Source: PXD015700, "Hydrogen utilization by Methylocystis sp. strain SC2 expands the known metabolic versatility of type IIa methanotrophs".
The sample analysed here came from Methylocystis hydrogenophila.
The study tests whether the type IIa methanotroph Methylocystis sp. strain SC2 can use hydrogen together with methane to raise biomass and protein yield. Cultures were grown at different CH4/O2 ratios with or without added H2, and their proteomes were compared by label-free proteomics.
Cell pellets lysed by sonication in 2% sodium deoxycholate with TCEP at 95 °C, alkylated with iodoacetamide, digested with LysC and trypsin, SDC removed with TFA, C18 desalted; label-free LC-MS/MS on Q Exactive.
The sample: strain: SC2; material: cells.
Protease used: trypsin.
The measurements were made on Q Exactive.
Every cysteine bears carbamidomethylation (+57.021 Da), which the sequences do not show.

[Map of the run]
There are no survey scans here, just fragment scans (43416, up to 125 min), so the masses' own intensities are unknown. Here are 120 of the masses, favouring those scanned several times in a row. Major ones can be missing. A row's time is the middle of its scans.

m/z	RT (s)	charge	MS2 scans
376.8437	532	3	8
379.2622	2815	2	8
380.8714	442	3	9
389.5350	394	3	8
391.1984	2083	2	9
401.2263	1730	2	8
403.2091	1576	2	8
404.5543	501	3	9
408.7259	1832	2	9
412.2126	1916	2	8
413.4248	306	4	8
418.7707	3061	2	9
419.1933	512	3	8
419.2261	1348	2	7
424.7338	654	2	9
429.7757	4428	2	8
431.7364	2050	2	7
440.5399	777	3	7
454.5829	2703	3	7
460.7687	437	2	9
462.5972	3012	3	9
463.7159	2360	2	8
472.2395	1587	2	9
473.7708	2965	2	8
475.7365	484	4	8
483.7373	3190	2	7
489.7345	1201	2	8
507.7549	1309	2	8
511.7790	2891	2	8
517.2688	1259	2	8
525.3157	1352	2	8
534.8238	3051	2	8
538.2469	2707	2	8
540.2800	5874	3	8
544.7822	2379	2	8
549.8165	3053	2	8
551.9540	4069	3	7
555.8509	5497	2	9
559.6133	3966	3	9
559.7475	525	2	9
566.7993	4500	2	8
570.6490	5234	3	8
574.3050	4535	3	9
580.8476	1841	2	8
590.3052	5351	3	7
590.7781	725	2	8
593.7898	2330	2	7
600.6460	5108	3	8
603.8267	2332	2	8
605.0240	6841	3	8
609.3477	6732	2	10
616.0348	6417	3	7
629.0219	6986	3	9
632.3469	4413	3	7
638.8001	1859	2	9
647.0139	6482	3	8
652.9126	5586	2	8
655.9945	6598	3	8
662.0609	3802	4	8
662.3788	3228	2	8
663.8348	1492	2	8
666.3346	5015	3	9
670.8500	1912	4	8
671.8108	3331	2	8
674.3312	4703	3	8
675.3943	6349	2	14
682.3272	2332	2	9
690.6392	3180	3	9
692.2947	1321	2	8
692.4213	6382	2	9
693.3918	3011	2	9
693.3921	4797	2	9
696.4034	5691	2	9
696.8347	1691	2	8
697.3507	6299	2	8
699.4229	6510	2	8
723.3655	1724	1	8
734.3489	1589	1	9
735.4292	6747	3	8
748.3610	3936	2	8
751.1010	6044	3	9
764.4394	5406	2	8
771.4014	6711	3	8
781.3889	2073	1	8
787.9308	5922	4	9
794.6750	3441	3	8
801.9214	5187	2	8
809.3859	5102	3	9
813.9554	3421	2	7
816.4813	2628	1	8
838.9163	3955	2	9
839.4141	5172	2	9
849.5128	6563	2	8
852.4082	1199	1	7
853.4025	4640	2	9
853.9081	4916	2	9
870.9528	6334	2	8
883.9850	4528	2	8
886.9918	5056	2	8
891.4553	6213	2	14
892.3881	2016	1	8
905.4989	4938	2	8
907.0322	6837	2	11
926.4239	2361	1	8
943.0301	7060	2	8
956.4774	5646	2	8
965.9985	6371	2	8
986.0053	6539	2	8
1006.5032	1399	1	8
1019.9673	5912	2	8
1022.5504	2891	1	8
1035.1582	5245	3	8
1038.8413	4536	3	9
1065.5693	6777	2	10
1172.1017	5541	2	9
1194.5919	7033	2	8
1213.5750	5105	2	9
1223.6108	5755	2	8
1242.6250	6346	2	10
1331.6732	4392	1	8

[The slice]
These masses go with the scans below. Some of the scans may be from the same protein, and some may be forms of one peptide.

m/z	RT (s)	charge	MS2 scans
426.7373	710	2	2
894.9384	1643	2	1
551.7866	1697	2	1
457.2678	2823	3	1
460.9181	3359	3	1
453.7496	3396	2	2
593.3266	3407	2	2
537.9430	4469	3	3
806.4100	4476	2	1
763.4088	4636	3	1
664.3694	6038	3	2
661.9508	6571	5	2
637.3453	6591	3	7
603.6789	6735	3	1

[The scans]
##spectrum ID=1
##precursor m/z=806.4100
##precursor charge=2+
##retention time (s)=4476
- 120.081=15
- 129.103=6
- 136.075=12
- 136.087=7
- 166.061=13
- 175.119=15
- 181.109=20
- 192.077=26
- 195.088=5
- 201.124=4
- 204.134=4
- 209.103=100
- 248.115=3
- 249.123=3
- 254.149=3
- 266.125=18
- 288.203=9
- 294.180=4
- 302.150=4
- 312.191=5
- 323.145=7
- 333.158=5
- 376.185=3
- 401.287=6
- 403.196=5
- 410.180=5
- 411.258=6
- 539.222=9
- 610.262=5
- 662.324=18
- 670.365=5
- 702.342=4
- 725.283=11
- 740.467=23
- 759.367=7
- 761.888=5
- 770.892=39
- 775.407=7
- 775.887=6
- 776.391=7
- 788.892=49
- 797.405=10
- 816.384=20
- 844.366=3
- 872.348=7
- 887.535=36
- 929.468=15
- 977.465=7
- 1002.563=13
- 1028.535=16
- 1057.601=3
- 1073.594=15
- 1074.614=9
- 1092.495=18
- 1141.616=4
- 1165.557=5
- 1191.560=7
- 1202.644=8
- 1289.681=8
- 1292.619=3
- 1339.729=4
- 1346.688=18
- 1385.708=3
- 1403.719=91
What each peak is: y1 +R = 175.119 | y2 +I = 288.203 | y3 +I = 401.287 | y6 +PIE = 740.467 | y7 +F = 887.535 | y8 +D = 1002.563 | y9 +A = 1073.594 | y10 +E = 1202.644 | y11 +S = 1289.681 | y12 +G = 1346.688 | y13 +G = 1403.719 | y14 2+ +H = 770.892 | b2 +AH = 209.103 | b3 +G = 266.125 | b4 +G = 323.145 | b5 +S = 410.180 | b6 +E = 539.222 | b7 +A = 610.262 | b8 +D = 725.283 | b9 +F = 872.348 | y13-H2O = 1385.708 | y14-H2O 2+ = 761.888 | b3-H2O = 248.115 | a2 = 181.109 | prec-H2O 2+ = 797.405 | internal HG = 195.088 | immonium F = 120.081
Potential peptides: {"AHGGSEADFPIEIIR": "99%"}
Protein: Porphobilinogen deaminase (hemC, A0A3G8M3X7, Methylocystis rosea)

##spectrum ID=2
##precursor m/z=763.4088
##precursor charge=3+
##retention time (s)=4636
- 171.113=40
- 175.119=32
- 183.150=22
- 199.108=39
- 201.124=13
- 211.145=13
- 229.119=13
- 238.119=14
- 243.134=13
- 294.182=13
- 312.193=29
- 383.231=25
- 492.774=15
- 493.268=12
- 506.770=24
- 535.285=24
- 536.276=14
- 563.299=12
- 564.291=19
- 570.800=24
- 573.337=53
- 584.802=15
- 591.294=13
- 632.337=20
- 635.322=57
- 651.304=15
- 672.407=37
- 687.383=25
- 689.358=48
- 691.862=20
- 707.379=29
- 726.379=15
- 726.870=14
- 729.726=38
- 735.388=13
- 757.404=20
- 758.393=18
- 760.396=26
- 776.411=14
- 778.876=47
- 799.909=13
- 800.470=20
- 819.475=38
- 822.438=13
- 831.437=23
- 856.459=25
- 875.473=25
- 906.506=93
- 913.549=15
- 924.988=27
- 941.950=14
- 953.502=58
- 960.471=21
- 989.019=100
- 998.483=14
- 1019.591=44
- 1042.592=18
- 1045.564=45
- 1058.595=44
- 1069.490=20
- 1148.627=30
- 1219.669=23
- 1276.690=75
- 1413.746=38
What each peak is: y1 +R = 175.119 | y5 = 573.337 | y6 +V = 672.407 | y7 +F = 819.475 | y8 +S = 906.506 | y9 +L = 1019.591 | y10 +E = 1148.627 | y11 +A = 1219.669 | y12 +G = 1276.690 | y13 +H = 1413.746 | y13 2+ = 707.379 | y16 2+ +AQV = 856.459 | y17 2+ +H = 924.988 | y18 2+ +G = 953.502 | y19 2+ +A = 989.019 | y20 2+ +I = 1045.564 | y21 3+ +P = 729.726 | b2 +TP = 199.108 | b3 +I = 312.193 | b4 +A = 383.231 | b8 = 776.411 | b9 +V = 875.473 | b10 2+ +H = 506.770 | b11 2+ +G = 535.285 | b12 2+ +A = 570.800 | b13 2+ +E = 635.322 | b14 2+ +L = 691.862 | b3-H2O = 294.182 | b8-H2O = 758.393 | b15-H2O 2+ = 726.379 | b15-NH3 2+ = 726.870 | b16-H2O 2+ = 799.909 | a2 = 171.113 | prec-H2O 3+ = 757.404 | internal PI-CO = 183.150 | internal LS = 201.124 | internal PI = 211.145 | internal EV = 229.119 | internal EL = 243.134
Potential peptides: {"TPIAGHAQVHGAELSFVGEVLR": "99%"}
Protein: a variant or close relative of Porphobilinogen deaminase (hemC, A0A3G8M3X7, Methylocystis rosea)

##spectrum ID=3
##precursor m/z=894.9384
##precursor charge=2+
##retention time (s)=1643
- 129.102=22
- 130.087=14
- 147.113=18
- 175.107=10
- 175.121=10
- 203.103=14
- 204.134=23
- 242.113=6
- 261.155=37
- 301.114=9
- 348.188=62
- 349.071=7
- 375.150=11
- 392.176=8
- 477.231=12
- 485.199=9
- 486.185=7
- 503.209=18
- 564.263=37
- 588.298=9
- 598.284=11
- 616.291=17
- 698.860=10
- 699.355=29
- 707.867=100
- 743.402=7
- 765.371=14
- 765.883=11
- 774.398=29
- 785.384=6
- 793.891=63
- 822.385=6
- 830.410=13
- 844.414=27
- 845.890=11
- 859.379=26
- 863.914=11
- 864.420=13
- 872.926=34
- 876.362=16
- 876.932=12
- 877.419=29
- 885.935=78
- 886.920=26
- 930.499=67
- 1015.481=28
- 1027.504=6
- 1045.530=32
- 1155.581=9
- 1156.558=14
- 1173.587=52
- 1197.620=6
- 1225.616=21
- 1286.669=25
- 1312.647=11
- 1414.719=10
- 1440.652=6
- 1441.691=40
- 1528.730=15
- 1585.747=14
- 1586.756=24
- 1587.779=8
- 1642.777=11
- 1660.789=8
What each peak is: y1 +K = 147.113 | y2 +G = 204.134 | y3 +G = 261.155 | y4 +S = 348.188 | y5 +E = 477.231 | y6 +S = 564.263 | y8 +PL = 774.398 | y9 +R = 930.499 | y10 +D = 1045.530 | y11 +Q = 1173.587 | y12 +I = 1286.669 | y13 +Q = 1414.719 | y13 2+ = 707.867 | y15 2+ +GD = 793.891 | y16 2+ +T = 844.414 | b2 +TT = 203.103 | b4 +GD = 375.150 | b5 +Q = 503.209 | b6 +I = 616.291 | b8 +QD = 859.379 | b9 +R = 1015.481 | b11 +PL = 1225.616 | b12 +S = 1312.647 | b13 +E = 1441.691 | b14 +S = 1528.730 | b15 +G = 1585.747 | b16 +G = 1642.777 | y1-H2O = 129.102 | y1-NH3 = 130.087 | y11-H2O = 1155.581 | y11-NH3 = 1156.558 | y13-H2O 2+ = 698.860 | y13-NH3 2+ = 699.355 | y15-NH3 2+ = 785.384 | b3-H2O = 242.113 | b5-H2O = 485.199 | b5-NH3 = 486.185 | b6-H2O = 598.284 | a2 = 175.107 | a6 = 588.298 | a11 = 1197.620 | prec-H2O 2+ = 885.935 | internal GDQ = 301.114 | b15 isotope = 1586.756
Potential peptides: {"TTGDQIQDRPLSESGGK": "99%"}
Protein: Porphobilinogen deaminase (hemC, A0A3G8M3X7, Methylocystis rosea)

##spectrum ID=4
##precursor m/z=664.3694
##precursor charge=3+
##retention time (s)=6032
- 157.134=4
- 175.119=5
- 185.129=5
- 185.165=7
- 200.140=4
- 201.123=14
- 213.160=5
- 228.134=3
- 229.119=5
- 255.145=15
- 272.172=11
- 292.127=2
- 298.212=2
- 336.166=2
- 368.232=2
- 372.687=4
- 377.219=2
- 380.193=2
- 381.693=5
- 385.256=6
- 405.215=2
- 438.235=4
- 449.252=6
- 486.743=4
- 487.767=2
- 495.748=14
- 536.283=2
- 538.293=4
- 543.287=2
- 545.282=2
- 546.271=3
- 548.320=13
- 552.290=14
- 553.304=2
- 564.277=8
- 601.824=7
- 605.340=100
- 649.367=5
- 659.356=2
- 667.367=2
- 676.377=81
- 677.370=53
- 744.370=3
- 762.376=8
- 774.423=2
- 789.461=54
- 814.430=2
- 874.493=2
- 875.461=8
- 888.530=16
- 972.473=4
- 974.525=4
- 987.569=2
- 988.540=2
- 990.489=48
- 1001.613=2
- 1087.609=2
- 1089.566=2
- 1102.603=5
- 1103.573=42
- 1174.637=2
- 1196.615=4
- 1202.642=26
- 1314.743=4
What each peak is: y1 +R = 175.119 | y2 +P = 272.172 | y3 +L = 385.256 | y4 +Y = 548.320 | y5 +G = 605.340 | y6 +A = 676.377 | y7 +I = 789.461 | y8 +V = 888.530 | y9 +I = 1001.613 | y12 +P(+15.99)AE = 1314.743 | b2 +DL = 229.119 | b5 +PTH = 564.277 | b9 = 990.489 | b9 2+ = 495.748 | b10 +I = 1103.573 | b10 2+ = 552.290 | b11 +V = 1202.642 | b11 2+ = 601.824 | y2-NH3 = 255.145 | y3-NH3 = 368.232 | b5-H2O = 546.271 | b6-H2O = 659.356 | b9-H2O = 972.473 | b9-H2O 2+ = 486.743 | b10-H2O 2+ = 543.287 | b12-H2O 2+ = 649.367 | a2 = 201.123 | a5 = 536.283 | internal IA-CO = 157.134 | internal IA = 185.129 | internal IV-CO = 185.165 | internal IV = 213.160 | internal AGY = 292.127 | internal PTH = 336.166 | internal IAGY = 405.215 | internal LPTH = 449.252
Potential peptides: {"DLPTHLP(+15.99)AEIVIAGYLPR": "65%"}
Protein: a variant or close relative of Porphobilinogen deaminase (hemC, A0A3G8M3X7, Methylocystis rosea), if the peptide is right

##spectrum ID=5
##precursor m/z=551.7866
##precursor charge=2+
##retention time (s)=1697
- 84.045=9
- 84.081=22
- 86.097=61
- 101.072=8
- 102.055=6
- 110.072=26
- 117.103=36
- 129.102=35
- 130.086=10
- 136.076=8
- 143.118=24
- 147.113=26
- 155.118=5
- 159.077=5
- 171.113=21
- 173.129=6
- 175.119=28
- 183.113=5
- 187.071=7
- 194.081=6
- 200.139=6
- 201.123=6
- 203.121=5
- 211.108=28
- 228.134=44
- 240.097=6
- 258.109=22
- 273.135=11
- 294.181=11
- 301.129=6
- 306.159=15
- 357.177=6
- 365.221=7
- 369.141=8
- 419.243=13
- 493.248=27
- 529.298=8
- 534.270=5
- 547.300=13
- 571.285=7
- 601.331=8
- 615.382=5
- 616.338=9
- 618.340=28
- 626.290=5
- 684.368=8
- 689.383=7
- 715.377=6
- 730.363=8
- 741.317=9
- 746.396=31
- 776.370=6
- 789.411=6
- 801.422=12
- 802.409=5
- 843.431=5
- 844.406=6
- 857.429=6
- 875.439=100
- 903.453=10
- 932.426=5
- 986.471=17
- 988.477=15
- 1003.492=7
What each peak is: y1 +R = 175.119 | y2 +M = 306.159 | y3 +I = 419.243 | y4 +Q = 547.300 | y5 +A = 618.340 | y6 +Q = 746.396 | y7 +E = 875.439 | y8 +Q = 1003.492 | b2 +VQ = 228.134 | b3 +E = 357.177 | y7-H2O = 857.429 | y8-NH3 = 986.471 | y8-H2O 2+ = 493.248 | b2-NH3 = 211.108 | a2 = 200.139 | internal QE-H2O = 240.097 | internal QE = 258.109 | immonium E-H2O = 84.045 | immonium L/I = 86.097 | immonium Q = 101.072 | immonium E = 102.055
Potential peptides: {"VQEQAQIMR": "99%"}
Protein: histidine kinase (F7D13_05770, A0ABX6EJJ8, Methylocystis rosea)

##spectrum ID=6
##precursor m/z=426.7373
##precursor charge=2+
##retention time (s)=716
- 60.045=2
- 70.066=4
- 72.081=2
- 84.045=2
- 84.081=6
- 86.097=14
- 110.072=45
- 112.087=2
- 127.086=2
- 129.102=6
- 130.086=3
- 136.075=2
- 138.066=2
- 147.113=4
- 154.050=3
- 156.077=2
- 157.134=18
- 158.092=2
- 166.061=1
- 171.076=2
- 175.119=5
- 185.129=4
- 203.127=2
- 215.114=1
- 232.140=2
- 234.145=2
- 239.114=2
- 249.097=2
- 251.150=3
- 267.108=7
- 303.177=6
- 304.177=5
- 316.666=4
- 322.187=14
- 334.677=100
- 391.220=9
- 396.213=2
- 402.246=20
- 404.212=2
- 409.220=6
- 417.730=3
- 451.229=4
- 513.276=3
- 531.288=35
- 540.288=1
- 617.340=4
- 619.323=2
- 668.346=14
What each peak is: y1 +R = 175.119 | y2 +G = 232.140 | y3 +A = 303.177 | y4 +V = 402.246 | y5 +E = 531.288 | y6 +H = 668.346 | y6 2+ = 334.677 | y7 2+ +L = 391.220 | b2 +AL = 185.129 | b3 +H = 322.187 | b4 +E = 451.229 | y1-NH3 = 158.092 | y2-NH3 = 215.114 | y5-H2O = 513.276 | b3-H2O = 304.177 | a2 = 157.134 | prec-H2O 2+ = 417.730 | internal HE-CO = 239.114 | internal HE-H2O = 249.097 | internal LH = 251.150 | internal HE = 267.108 | immonium V = 72.081 | immonium E-H2O = 84.045 | immonium L/I = 86.097 | immonium H = 110.072 | immonium R-NH3 = 112.087
Potential peptides: {"ALHEVAGR": "99%"}
Protein: Bifunctional protein GlmU (glmU, A0ABX6ELW7, Methylocystis rosea)

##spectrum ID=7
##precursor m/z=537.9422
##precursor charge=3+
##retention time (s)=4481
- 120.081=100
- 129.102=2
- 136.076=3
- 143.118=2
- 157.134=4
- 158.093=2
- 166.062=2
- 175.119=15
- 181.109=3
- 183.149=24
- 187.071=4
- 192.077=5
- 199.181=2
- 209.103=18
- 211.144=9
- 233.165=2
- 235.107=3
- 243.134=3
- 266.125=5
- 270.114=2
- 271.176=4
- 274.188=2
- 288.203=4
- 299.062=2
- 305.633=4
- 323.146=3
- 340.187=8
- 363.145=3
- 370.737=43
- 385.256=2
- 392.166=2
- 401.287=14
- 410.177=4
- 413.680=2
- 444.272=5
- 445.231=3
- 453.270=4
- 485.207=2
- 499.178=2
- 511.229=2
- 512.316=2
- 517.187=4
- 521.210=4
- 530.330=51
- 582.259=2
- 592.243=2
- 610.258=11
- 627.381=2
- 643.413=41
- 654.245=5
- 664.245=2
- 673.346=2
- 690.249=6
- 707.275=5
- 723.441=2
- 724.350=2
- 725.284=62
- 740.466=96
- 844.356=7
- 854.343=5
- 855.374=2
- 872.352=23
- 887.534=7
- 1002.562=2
The same neutral mass as scan 1, in a different charge state and at about the same time. The peaks in common include that scan's b8, b9, y1, y2, y3, y6, y7 and y8.
What each peak is: y1 +R = 175.119 | y2 +I = 288.203 | y3 +I = 401.287 | y4 +E = 530.330 | y5 +I = 643.413 | y6 +P = 740.466 | y6 2+ = 370.737 | y7 +F = 887.534 | y7 2+ = 444.272 | y8 +D = 1002.562 | b2 +AH = 209.103 | b3 +G = 266.125 | b4 +G = 323.146 | b5 +S = 410.177 | b6 2+ +E = 270.114 | b7 +A = 610.258 | b7 2+ = 305.633 | b8 +D = 725.284 | b8 2+ = 363.145 | b9 +F = 872.352 | b10 2+ +P = 485.207 | y1-NH3 = 158.093 | y2-NH3 = 271.176 | y4-H2O = 512.316 | y6-NH3 = 723.441 | b5-H2O = 392.166 | b6-H2O = 521.210 | b7-H2O = 592.243 | b8-H2O = 707.275 | b9-H2O = 854.343 | a2 = 181.109 | a7 = 582.259 | a9 = 844.356 | internal PI-CO = 183.149 | internal AD = 187.071 | internal PI = 211.144 | internal IE = 243.134 | internal PIE = 340.187 | internal PIEI = 453.270 | immonium F = 120.081
Potential peptides: {"AHGGSEADFPIEIIR": "99%"}
Protein: Porphobilinogen deaminase (hemC, A0A3G8M3X7, Methylocystis rosea)

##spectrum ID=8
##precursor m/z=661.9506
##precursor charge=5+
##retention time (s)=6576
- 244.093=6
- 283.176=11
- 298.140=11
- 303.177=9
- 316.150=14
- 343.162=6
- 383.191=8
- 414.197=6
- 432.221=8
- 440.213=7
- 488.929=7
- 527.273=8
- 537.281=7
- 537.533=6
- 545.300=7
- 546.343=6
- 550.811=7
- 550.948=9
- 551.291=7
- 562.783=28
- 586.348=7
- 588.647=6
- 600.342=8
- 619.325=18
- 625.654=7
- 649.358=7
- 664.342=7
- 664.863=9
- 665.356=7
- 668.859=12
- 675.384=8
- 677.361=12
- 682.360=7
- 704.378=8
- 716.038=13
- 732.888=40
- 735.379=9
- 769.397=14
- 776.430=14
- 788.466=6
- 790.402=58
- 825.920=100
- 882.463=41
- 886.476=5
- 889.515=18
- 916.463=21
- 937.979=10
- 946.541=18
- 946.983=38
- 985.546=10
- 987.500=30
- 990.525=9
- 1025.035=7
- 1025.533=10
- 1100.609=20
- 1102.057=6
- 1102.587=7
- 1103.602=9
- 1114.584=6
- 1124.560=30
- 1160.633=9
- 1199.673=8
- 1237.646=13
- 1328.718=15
What each peak is: y3 +GAR = 303.177 | y4 +E = 432.221 | y5 +L = 545.300 | y6 +H = 682.360 | y7 +S = 769.397 | y8 +F = 916.463 | y9 +A = 987.500 | y10 +H = 1124.560 | y10 2+ = 562.783 | y11 +I = 1237.646 | y11 2+ = 619.325 | y12 2+ +V = 668.859 | y13 2+ +A = 704.378 | y14 2+ +G = 732.888 | y14 3+ = 488.929 | y15 3+ +D = 527.273 | y16 2+ +A = 825.920 | y16 3+ = 550.948 | y17 2+ +I = 882.463 | y17 3+ = 588.647 | y18 2+ +E = 946.983 | y20 2+ +GV = 1025.035 | y21 3+ +P = 716.038 | y22 2+ +G = 1102.057 | b7 = 790.402 | y18-H2O 2+ = 937.979 | internal ADG = 244.093 | internal DGAV = 343.162 | internal PGVE = 383.191 | internal PHVVI = 546.343 | y20 2+ isotope = 1025.533
Potential peptides: {"DVVIEPHVVIGPGVEIADGAVIHAFSHLEGAR isolated at M+2": "90%"}
Protein: Bifunctional protein GlmU (glmU, A0ABX6ELW7, Methylocystis rosea)

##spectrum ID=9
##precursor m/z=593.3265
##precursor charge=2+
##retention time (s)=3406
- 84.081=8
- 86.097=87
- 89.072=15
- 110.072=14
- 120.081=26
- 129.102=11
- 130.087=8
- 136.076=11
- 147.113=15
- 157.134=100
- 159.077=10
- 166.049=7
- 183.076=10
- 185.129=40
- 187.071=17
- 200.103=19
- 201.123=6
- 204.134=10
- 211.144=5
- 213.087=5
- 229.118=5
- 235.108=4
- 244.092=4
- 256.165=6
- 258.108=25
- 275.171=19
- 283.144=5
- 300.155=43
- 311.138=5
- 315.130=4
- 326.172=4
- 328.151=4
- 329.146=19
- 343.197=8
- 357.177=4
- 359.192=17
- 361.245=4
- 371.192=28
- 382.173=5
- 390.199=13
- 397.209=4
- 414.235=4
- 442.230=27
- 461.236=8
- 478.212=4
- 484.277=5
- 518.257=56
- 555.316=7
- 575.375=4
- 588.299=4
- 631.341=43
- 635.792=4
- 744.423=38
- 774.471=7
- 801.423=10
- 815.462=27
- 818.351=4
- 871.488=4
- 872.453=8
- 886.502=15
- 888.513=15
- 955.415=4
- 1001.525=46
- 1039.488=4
What each peak is: y1 +K = 147.113 | y2 +G = 204.134 | y3 +A = 275.171 | y4 +D = 390.199 | y5 +A = 461.236 | y6 +G = 518.257 | y7 +I = 631.341 | y8 +L = 744.423 | y9 +A = 815.462 | y10 +A = 886.502 | y11 +D = 1001.525 | b2 +AI = 185.129 | b3 +D = 300.155 | b4 +A = 371.192 | b5 +A = 442.230 | b6 +L = 555.316 | y1-H2O = 129.102 | y1-NH3 = 130.087 | a2 = 157.134 | a4 = 343.197 | a5 = 414.235 | internal DA-CO = 159.077 | internal DA = 187.071 | internal ID-CO = 201.123 | internal ID = 229.118 | internal GAD = 244.092 | internal AAL = 256.165 | internal DAA = 258.108 | internal GADA = 315.130 | internal IGAD = 357.177 | immonium K-NH3 = 84.081 | immonium L/I = 86.097
Potential peptides: {"AIDAALIGADAGK": "99%"}
Protein: Porphobilinogen deaminase (hemC, A0A3G8M3X7, Methylocystis rosea)

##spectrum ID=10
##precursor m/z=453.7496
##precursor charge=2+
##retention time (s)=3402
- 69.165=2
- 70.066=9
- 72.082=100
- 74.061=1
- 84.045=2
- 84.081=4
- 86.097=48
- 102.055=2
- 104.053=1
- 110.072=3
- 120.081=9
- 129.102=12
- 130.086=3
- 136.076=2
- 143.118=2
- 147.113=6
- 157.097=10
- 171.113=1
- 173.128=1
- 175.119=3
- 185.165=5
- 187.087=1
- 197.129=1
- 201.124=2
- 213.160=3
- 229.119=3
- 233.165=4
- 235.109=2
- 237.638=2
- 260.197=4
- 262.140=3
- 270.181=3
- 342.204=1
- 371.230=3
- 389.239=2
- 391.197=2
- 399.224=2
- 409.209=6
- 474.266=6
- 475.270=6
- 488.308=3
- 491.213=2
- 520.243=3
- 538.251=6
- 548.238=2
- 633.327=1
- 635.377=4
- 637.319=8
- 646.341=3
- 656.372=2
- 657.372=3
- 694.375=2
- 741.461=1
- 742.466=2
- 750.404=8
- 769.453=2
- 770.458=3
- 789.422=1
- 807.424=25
What each peak is: y1 +K = 147.113 | y2 +I = 260.197 | y3 +E = 389.239 | y4 +V = 488.308 | y5 +F = 635.377 | y6 +N(+0.98) = 750.404 | y7 +G = 807.424 | b2 +VG = 157.097 | y1-NH3 = 130.086 | y3-H2O = 371.230 | y7-H2O = 789.422 | a2 = 129.102 | internal VE-CO = 201.124 | internal VE = 229.119 | internal VEI = 342.204 | internal N(+0.98)FVE = 491.213 | immonium V = 72.082 | immonium E-H2O = 84.045 | immonium K-NH3 = 84.081 | immonium L/I = 86.097 | immonium E = 102.055 | immonium F = 120.081
Potential peptides: {"VGN(+0.98)FVEIK": "99%"}
Protein: Bifunctional protein GlmU (glmU, A0ABX6ELW7, Methylocystis rosea)

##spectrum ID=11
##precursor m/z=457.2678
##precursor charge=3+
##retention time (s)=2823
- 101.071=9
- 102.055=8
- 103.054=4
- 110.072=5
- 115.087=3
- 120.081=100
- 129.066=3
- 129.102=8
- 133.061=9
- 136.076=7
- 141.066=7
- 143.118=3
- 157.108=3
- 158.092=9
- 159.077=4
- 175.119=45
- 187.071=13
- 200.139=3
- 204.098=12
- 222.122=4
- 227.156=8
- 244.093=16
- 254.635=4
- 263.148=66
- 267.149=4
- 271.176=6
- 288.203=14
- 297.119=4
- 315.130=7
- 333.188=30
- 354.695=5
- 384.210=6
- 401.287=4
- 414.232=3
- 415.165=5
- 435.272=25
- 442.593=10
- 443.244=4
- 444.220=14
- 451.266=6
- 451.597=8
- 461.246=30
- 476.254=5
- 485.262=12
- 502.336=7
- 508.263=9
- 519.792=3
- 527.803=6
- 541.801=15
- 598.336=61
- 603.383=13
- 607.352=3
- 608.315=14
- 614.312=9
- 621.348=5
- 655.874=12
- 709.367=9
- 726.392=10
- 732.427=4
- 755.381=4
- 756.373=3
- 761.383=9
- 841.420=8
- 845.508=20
What each peak is: y1 +R = 175.119 | y2 +L = 288.203 | y3 +L = 401.287 | y4 +T = 502.336 | y5 +T = 603.383 | y6 +Q(+0.98) = 732.427 | y7 +L = 845.508 | y10 2+ +RPD = 607.352 | b2 2+ +RR = 157.108 | b4 2+ +PD = 263.148 | b6 2+ +LQ(+0.98) = 384.210 | b8 2+ +TT = 485.262 | b9 2+ +L = 541.801 | y1-NH3 = 158.092 | y2-NH3 = 271.176 | b4-NH3 = 508.263 | b4-NH3 2+ = 254.635 | b5-NH3 = 621.348 | b8-H2O 2+ = 476.254 | prec-H2O 3+ = 451.266 | prec-NH3 3+ = 451.597
Potential peptides: {"RRPDLQ(+0.98)TTLLR": "99%"}
Protein: a variant or close relative of Porphobilinogen deaminase (hemC, A0A3G8M3X7, Methylocystis rosea)

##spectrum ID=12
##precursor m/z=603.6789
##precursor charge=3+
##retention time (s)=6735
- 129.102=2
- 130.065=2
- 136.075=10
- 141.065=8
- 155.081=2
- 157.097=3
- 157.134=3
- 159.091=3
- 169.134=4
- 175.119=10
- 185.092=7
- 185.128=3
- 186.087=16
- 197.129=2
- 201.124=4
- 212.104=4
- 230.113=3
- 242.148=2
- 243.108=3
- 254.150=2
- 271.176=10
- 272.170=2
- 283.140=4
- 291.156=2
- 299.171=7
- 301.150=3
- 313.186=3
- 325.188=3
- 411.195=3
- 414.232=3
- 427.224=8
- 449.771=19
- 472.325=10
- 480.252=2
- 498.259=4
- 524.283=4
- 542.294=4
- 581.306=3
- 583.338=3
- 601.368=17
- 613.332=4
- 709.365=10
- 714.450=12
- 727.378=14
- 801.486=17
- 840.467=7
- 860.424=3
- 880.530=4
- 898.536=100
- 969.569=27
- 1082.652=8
What each peak is: y1 +R = 175.119 | y4 +ALL = 472.325 | y5 +E = 601.368 | y6 +I = 714.450 | y7 +S = 801.486 | y8 +P = 898.536 | y8 2+ = 449.771 | y9 +A = 969.569 | y10 +I = 1082.652 | b3 +GGA = 186.087 | b4 +L = 299.171 | b6 +GA = 427.224 | b7 +A = 498.259 | b9 +TQ = 727.378 | b10 +I = 840.467 | y2-NH3 = 271.176 | y8-H2O = 880.530 | b7-H2O = 480.252 | b8-H2O = 581.306 | b9-H2O = 709.365 | internal PS-CO = 157.097 | internal AL-CO = 157.134 | internal PS = 185.092 | internal AL = 185.128 | internal SI = 201.124 | internal TQ-H2O = 212.104 | internal TQ = 230.113 | internal QI = 242.148 | internal ATQ-H2O = 283.140 | internal ATQ = 301.150 | internal QIA = 313.186 | internal ATQI = 414.232
Potential peptides: {"GGALGAATQIAPSIEALLR": "99%"}
Protein: histidine kinase (F7D13_05770, A0ABX6EJJ8, Methylocystis rosea)

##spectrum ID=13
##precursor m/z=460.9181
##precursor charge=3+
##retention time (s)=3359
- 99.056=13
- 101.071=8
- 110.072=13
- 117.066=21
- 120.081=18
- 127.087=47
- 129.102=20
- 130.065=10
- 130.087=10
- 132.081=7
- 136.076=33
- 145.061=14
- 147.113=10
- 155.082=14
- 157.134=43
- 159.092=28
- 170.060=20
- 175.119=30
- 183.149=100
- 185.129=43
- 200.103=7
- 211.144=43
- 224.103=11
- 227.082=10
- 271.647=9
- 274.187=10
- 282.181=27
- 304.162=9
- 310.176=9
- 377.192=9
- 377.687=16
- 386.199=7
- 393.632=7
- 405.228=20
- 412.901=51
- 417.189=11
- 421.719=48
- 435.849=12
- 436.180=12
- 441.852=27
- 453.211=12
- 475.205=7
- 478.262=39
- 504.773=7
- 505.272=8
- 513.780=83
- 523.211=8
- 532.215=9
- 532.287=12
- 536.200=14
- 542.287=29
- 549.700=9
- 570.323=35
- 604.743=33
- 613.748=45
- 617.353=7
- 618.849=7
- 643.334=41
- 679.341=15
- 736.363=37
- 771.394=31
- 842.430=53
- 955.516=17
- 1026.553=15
What each peak is: y1 +R = 175.119 | y2 +V = 274.187 | y3 +M = 405.228 | y4 +H = 542.287 | y4 2+ = 271.647 | y5 +T = 643.334 | y6 +Q = 771.394 | y6 2+ = 386.199 | y7 +A = 842.430 | y7 2+ = 421.719 | y8 +L = 955.516 | y8 2+ = 478.262 | y9 +A = 1026.553 | y9 2+ = 513.780 | y10 2+ +L = 570.323 | y11 2+ +P = 618.849 | y11 3+ = 412.901 | b2 +GS = 145.061 | y6-H2O 2+ = 377.192 | y6-NH3 2+ = 377.687 | y9-H2O 2+ = 504.773 | b3-H2O = 224.103 | a2 = 117.066 | internal LA-CO = 157.134 | internal PL-CO = 183.149 | internal LA = 185.129 | internal AQ = 200.103 | internal PL = 211.144 | internal PLA = 282.181 | immonium Q = 101.071 | immonium H = 110.072 | y9-H2O 2+ isotope = 505.272
Potential peptides: {"GSPLALAQTHMVR": "99%"}
Protein: Porphobilinogen deaminase (hemC, A0A3G8M3X7, Methylocystis rosea)

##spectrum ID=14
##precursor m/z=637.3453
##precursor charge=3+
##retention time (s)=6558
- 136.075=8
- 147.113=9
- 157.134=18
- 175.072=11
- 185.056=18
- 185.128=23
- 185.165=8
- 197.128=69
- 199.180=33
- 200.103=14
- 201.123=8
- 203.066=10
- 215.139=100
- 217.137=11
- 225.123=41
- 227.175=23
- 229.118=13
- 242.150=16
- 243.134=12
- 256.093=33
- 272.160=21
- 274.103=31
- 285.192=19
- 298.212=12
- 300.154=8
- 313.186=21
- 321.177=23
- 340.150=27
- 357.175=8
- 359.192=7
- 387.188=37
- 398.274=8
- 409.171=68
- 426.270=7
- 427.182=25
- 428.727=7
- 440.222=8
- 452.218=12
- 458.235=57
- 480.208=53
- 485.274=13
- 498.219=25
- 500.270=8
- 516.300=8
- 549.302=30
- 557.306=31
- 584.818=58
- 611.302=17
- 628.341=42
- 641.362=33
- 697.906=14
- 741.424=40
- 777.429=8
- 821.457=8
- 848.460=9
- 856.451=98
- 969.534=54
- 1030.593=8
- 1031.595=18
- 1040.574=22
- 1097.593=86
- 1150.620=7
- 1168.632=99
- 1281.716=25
What each peak is: y1 +K = 147.113 | y3 +SS = 321.177 | y4 +H = 458.235 | y5 +V = 557.306 | y6 +A = 628.341 | y7 +L = 741.424 | y8 +D = 856.451 | y8 2+ = 428.727 | y9 +I = 969.534 | y9 2+ = 485.274 | y10 +A = 1040.574 | y11 +G = 1097.593 | y11 2+ = 549.302 | y12 +A = 1168.632 | y12 2+ = 584.818 | y13 +I = 1281.716 | y13 2+ = 641.362 | y14 2+ +L = 697.906 | b2 +EL = 243.134 | y4-H2O = 440.222 | y12-H2O = 1150.620 | b2-H2O = 225.123 | b3-H2O = 340.150 | b4-H2O = 427.182 | b5-H2O = 498.219 | b6-H2O = 611.302 | a2 = 215.139 | internal AL-CO = 157.134 | internal SS = 175.072 | internal DS-H2O = 185.056 | internal AL = 185.128 | internal LI-CO = 199.180 | internal AGA = 200.103 | internal LD-CO = 201.123 | internal DS = 203.066 | internal LI = 227.175 | internal LD = 229.118 | internal IAG = 242.150 | internal DSA-H2O = 256.093 | internal SAL = 272.160 | internal DSA = 274.103 | internal ALI = 298.212 | internal AID = 300.154 | internal IAGA = 313.186 | internal GAID = 357.175 | internal LDSA = 387.188
Potential peptides: {"ELDSALIAGAIDLAVHSSK": "99%"}
Protein: Porphobilinogen deaminase (hemC, A0A3G8M3X7, Methylocystis rosea)

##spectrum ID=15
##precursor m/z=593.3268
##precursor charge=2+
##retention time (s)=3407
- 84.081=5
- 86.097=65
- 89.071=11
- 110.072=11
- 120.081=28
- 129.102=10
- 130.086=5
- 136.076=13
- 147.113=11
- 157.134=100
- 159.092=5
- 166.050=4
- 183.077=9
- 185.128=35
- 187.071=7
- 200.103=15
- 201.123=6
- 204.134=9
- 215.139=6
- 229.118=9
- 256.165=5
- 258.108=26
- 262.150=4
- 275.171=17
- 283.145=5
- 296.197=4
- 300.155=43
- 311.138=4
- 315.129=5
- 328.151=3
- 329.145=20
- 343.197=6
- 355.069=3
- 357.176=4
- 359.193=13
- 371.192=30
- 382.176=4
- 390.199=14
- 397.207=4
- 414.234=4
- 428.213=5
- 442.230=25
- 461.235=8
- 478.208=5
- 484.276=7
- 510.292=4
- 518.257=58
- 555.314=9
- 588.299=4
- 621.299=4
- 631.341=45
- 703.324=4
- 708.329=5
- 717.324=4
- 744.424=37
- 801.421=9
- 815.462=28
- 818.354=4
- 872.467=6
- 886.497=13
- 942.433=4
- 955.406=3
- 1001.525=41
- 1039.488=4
The same precursor as scan 9 and at about the same time. The peaks in common include that scan's y4, y5, y6, y7, y8, y9, y10 and y11.
What each peak is: y1 +K = 147.113 | y2 +G = 204.134 | y3 +A = 275.171 | y4 +D = 390.199 | y5 +A = 461.235 | y6 +G = 518.257 | y7 +I = 631.341 | y8 +L = 744.424 | y9 +A = 815.462 | y10 +A = 886.497 | y11 +D = 1001.525 | b2 +AI = 185.128 | b3 +D = 300.155 | b4 +A = 371.192 | b5 +A = 442.230 | b6 +L = 555.314 | y1-H2O = 129.102 | y1-NH3 = 130.086 | a2 = 157.134 | a4 = 343.197 | a5 = 414.234 | internal DA = 187.071 | internal ID-CO = 201.123 | internal ID = 229.118 | internal AAL = 256.165 | internal DAA = 258.108 | internal GADA = 315.129 | internal IGAD = 357.176 | immonium K-NH3 = 84.081 | immonium L/I = 86.097
Potential peptides: {"AIDAALIGADAGK": "99%"}
Protein: Porphobilinogen deaminase (hemC, A0A3G8M3X7, Methylocystis rosea)

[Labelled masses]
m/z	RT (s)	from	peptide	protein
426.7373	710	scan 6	ALHEVAGR	glmU
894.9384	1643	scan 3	TTGDQIQDRPLSESGGK	hemC
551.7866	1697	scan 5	VQEQAQIMR	histidine kinase (A0ABX6EJJ8)
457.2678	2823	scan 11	RRPDLQ(+0.98)TTLLR	a variant or close relative of hemC
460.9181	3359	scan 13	GSPLALAQTHMVR	hemC
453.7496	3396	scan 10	VGN(+0.98)FVEIK	glmU
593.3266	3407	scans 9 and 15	AIDAALIGADAGK	hemC
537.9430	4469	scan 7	AHGGSEADFPIEIIR	hemC
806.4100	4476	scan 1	AHGGSEADFPIEIIR	hemC
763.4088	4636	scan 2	TPIAGHAQVHGAELSFVGEVLR	a variant or close relative of hemC
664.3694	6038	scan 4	DLPTHLP(+15.99)AEIVIAGYLPR (uncertain)	a variant or close relative of hemC, if the peptide is right
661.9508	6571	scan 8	DVVIEPHVVIGPGVEIADGAVIHAFSHLEGAR isolated at M+2	glmU
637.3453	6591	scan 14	ELDSALIAGAIDLAVHSSK	hemC
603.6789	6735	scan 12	GGALGAATQIAPSIEALLR	histidine kinase (A0ABX6EJJ8)

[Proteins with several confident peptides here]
- Scans 1, 2, 3, 7, 9, 11, 13, 14 and 15: 7 peptides of Porphobilinogen deaminase (hemC, A0A3G8M3X7, Methylocystis rosea) or of its close relatives. Scan 4 may belong here too.
- Scans 5 and 12: 2 peptides of histidine kinase (F7D13_05770, A0ABX6EJJ8, Methylocystis rosea). These scans cover residues 283-291 and 307-325 of its 458 residues.
- Scans 6, 8 and 10: 3 peptides of Bifunctional protein GlmU (glmU, A0ABX6ELW7, Methylocystis rosea). These scans cover residues 27-34, 276-307 and 332-339 of its 453 residues.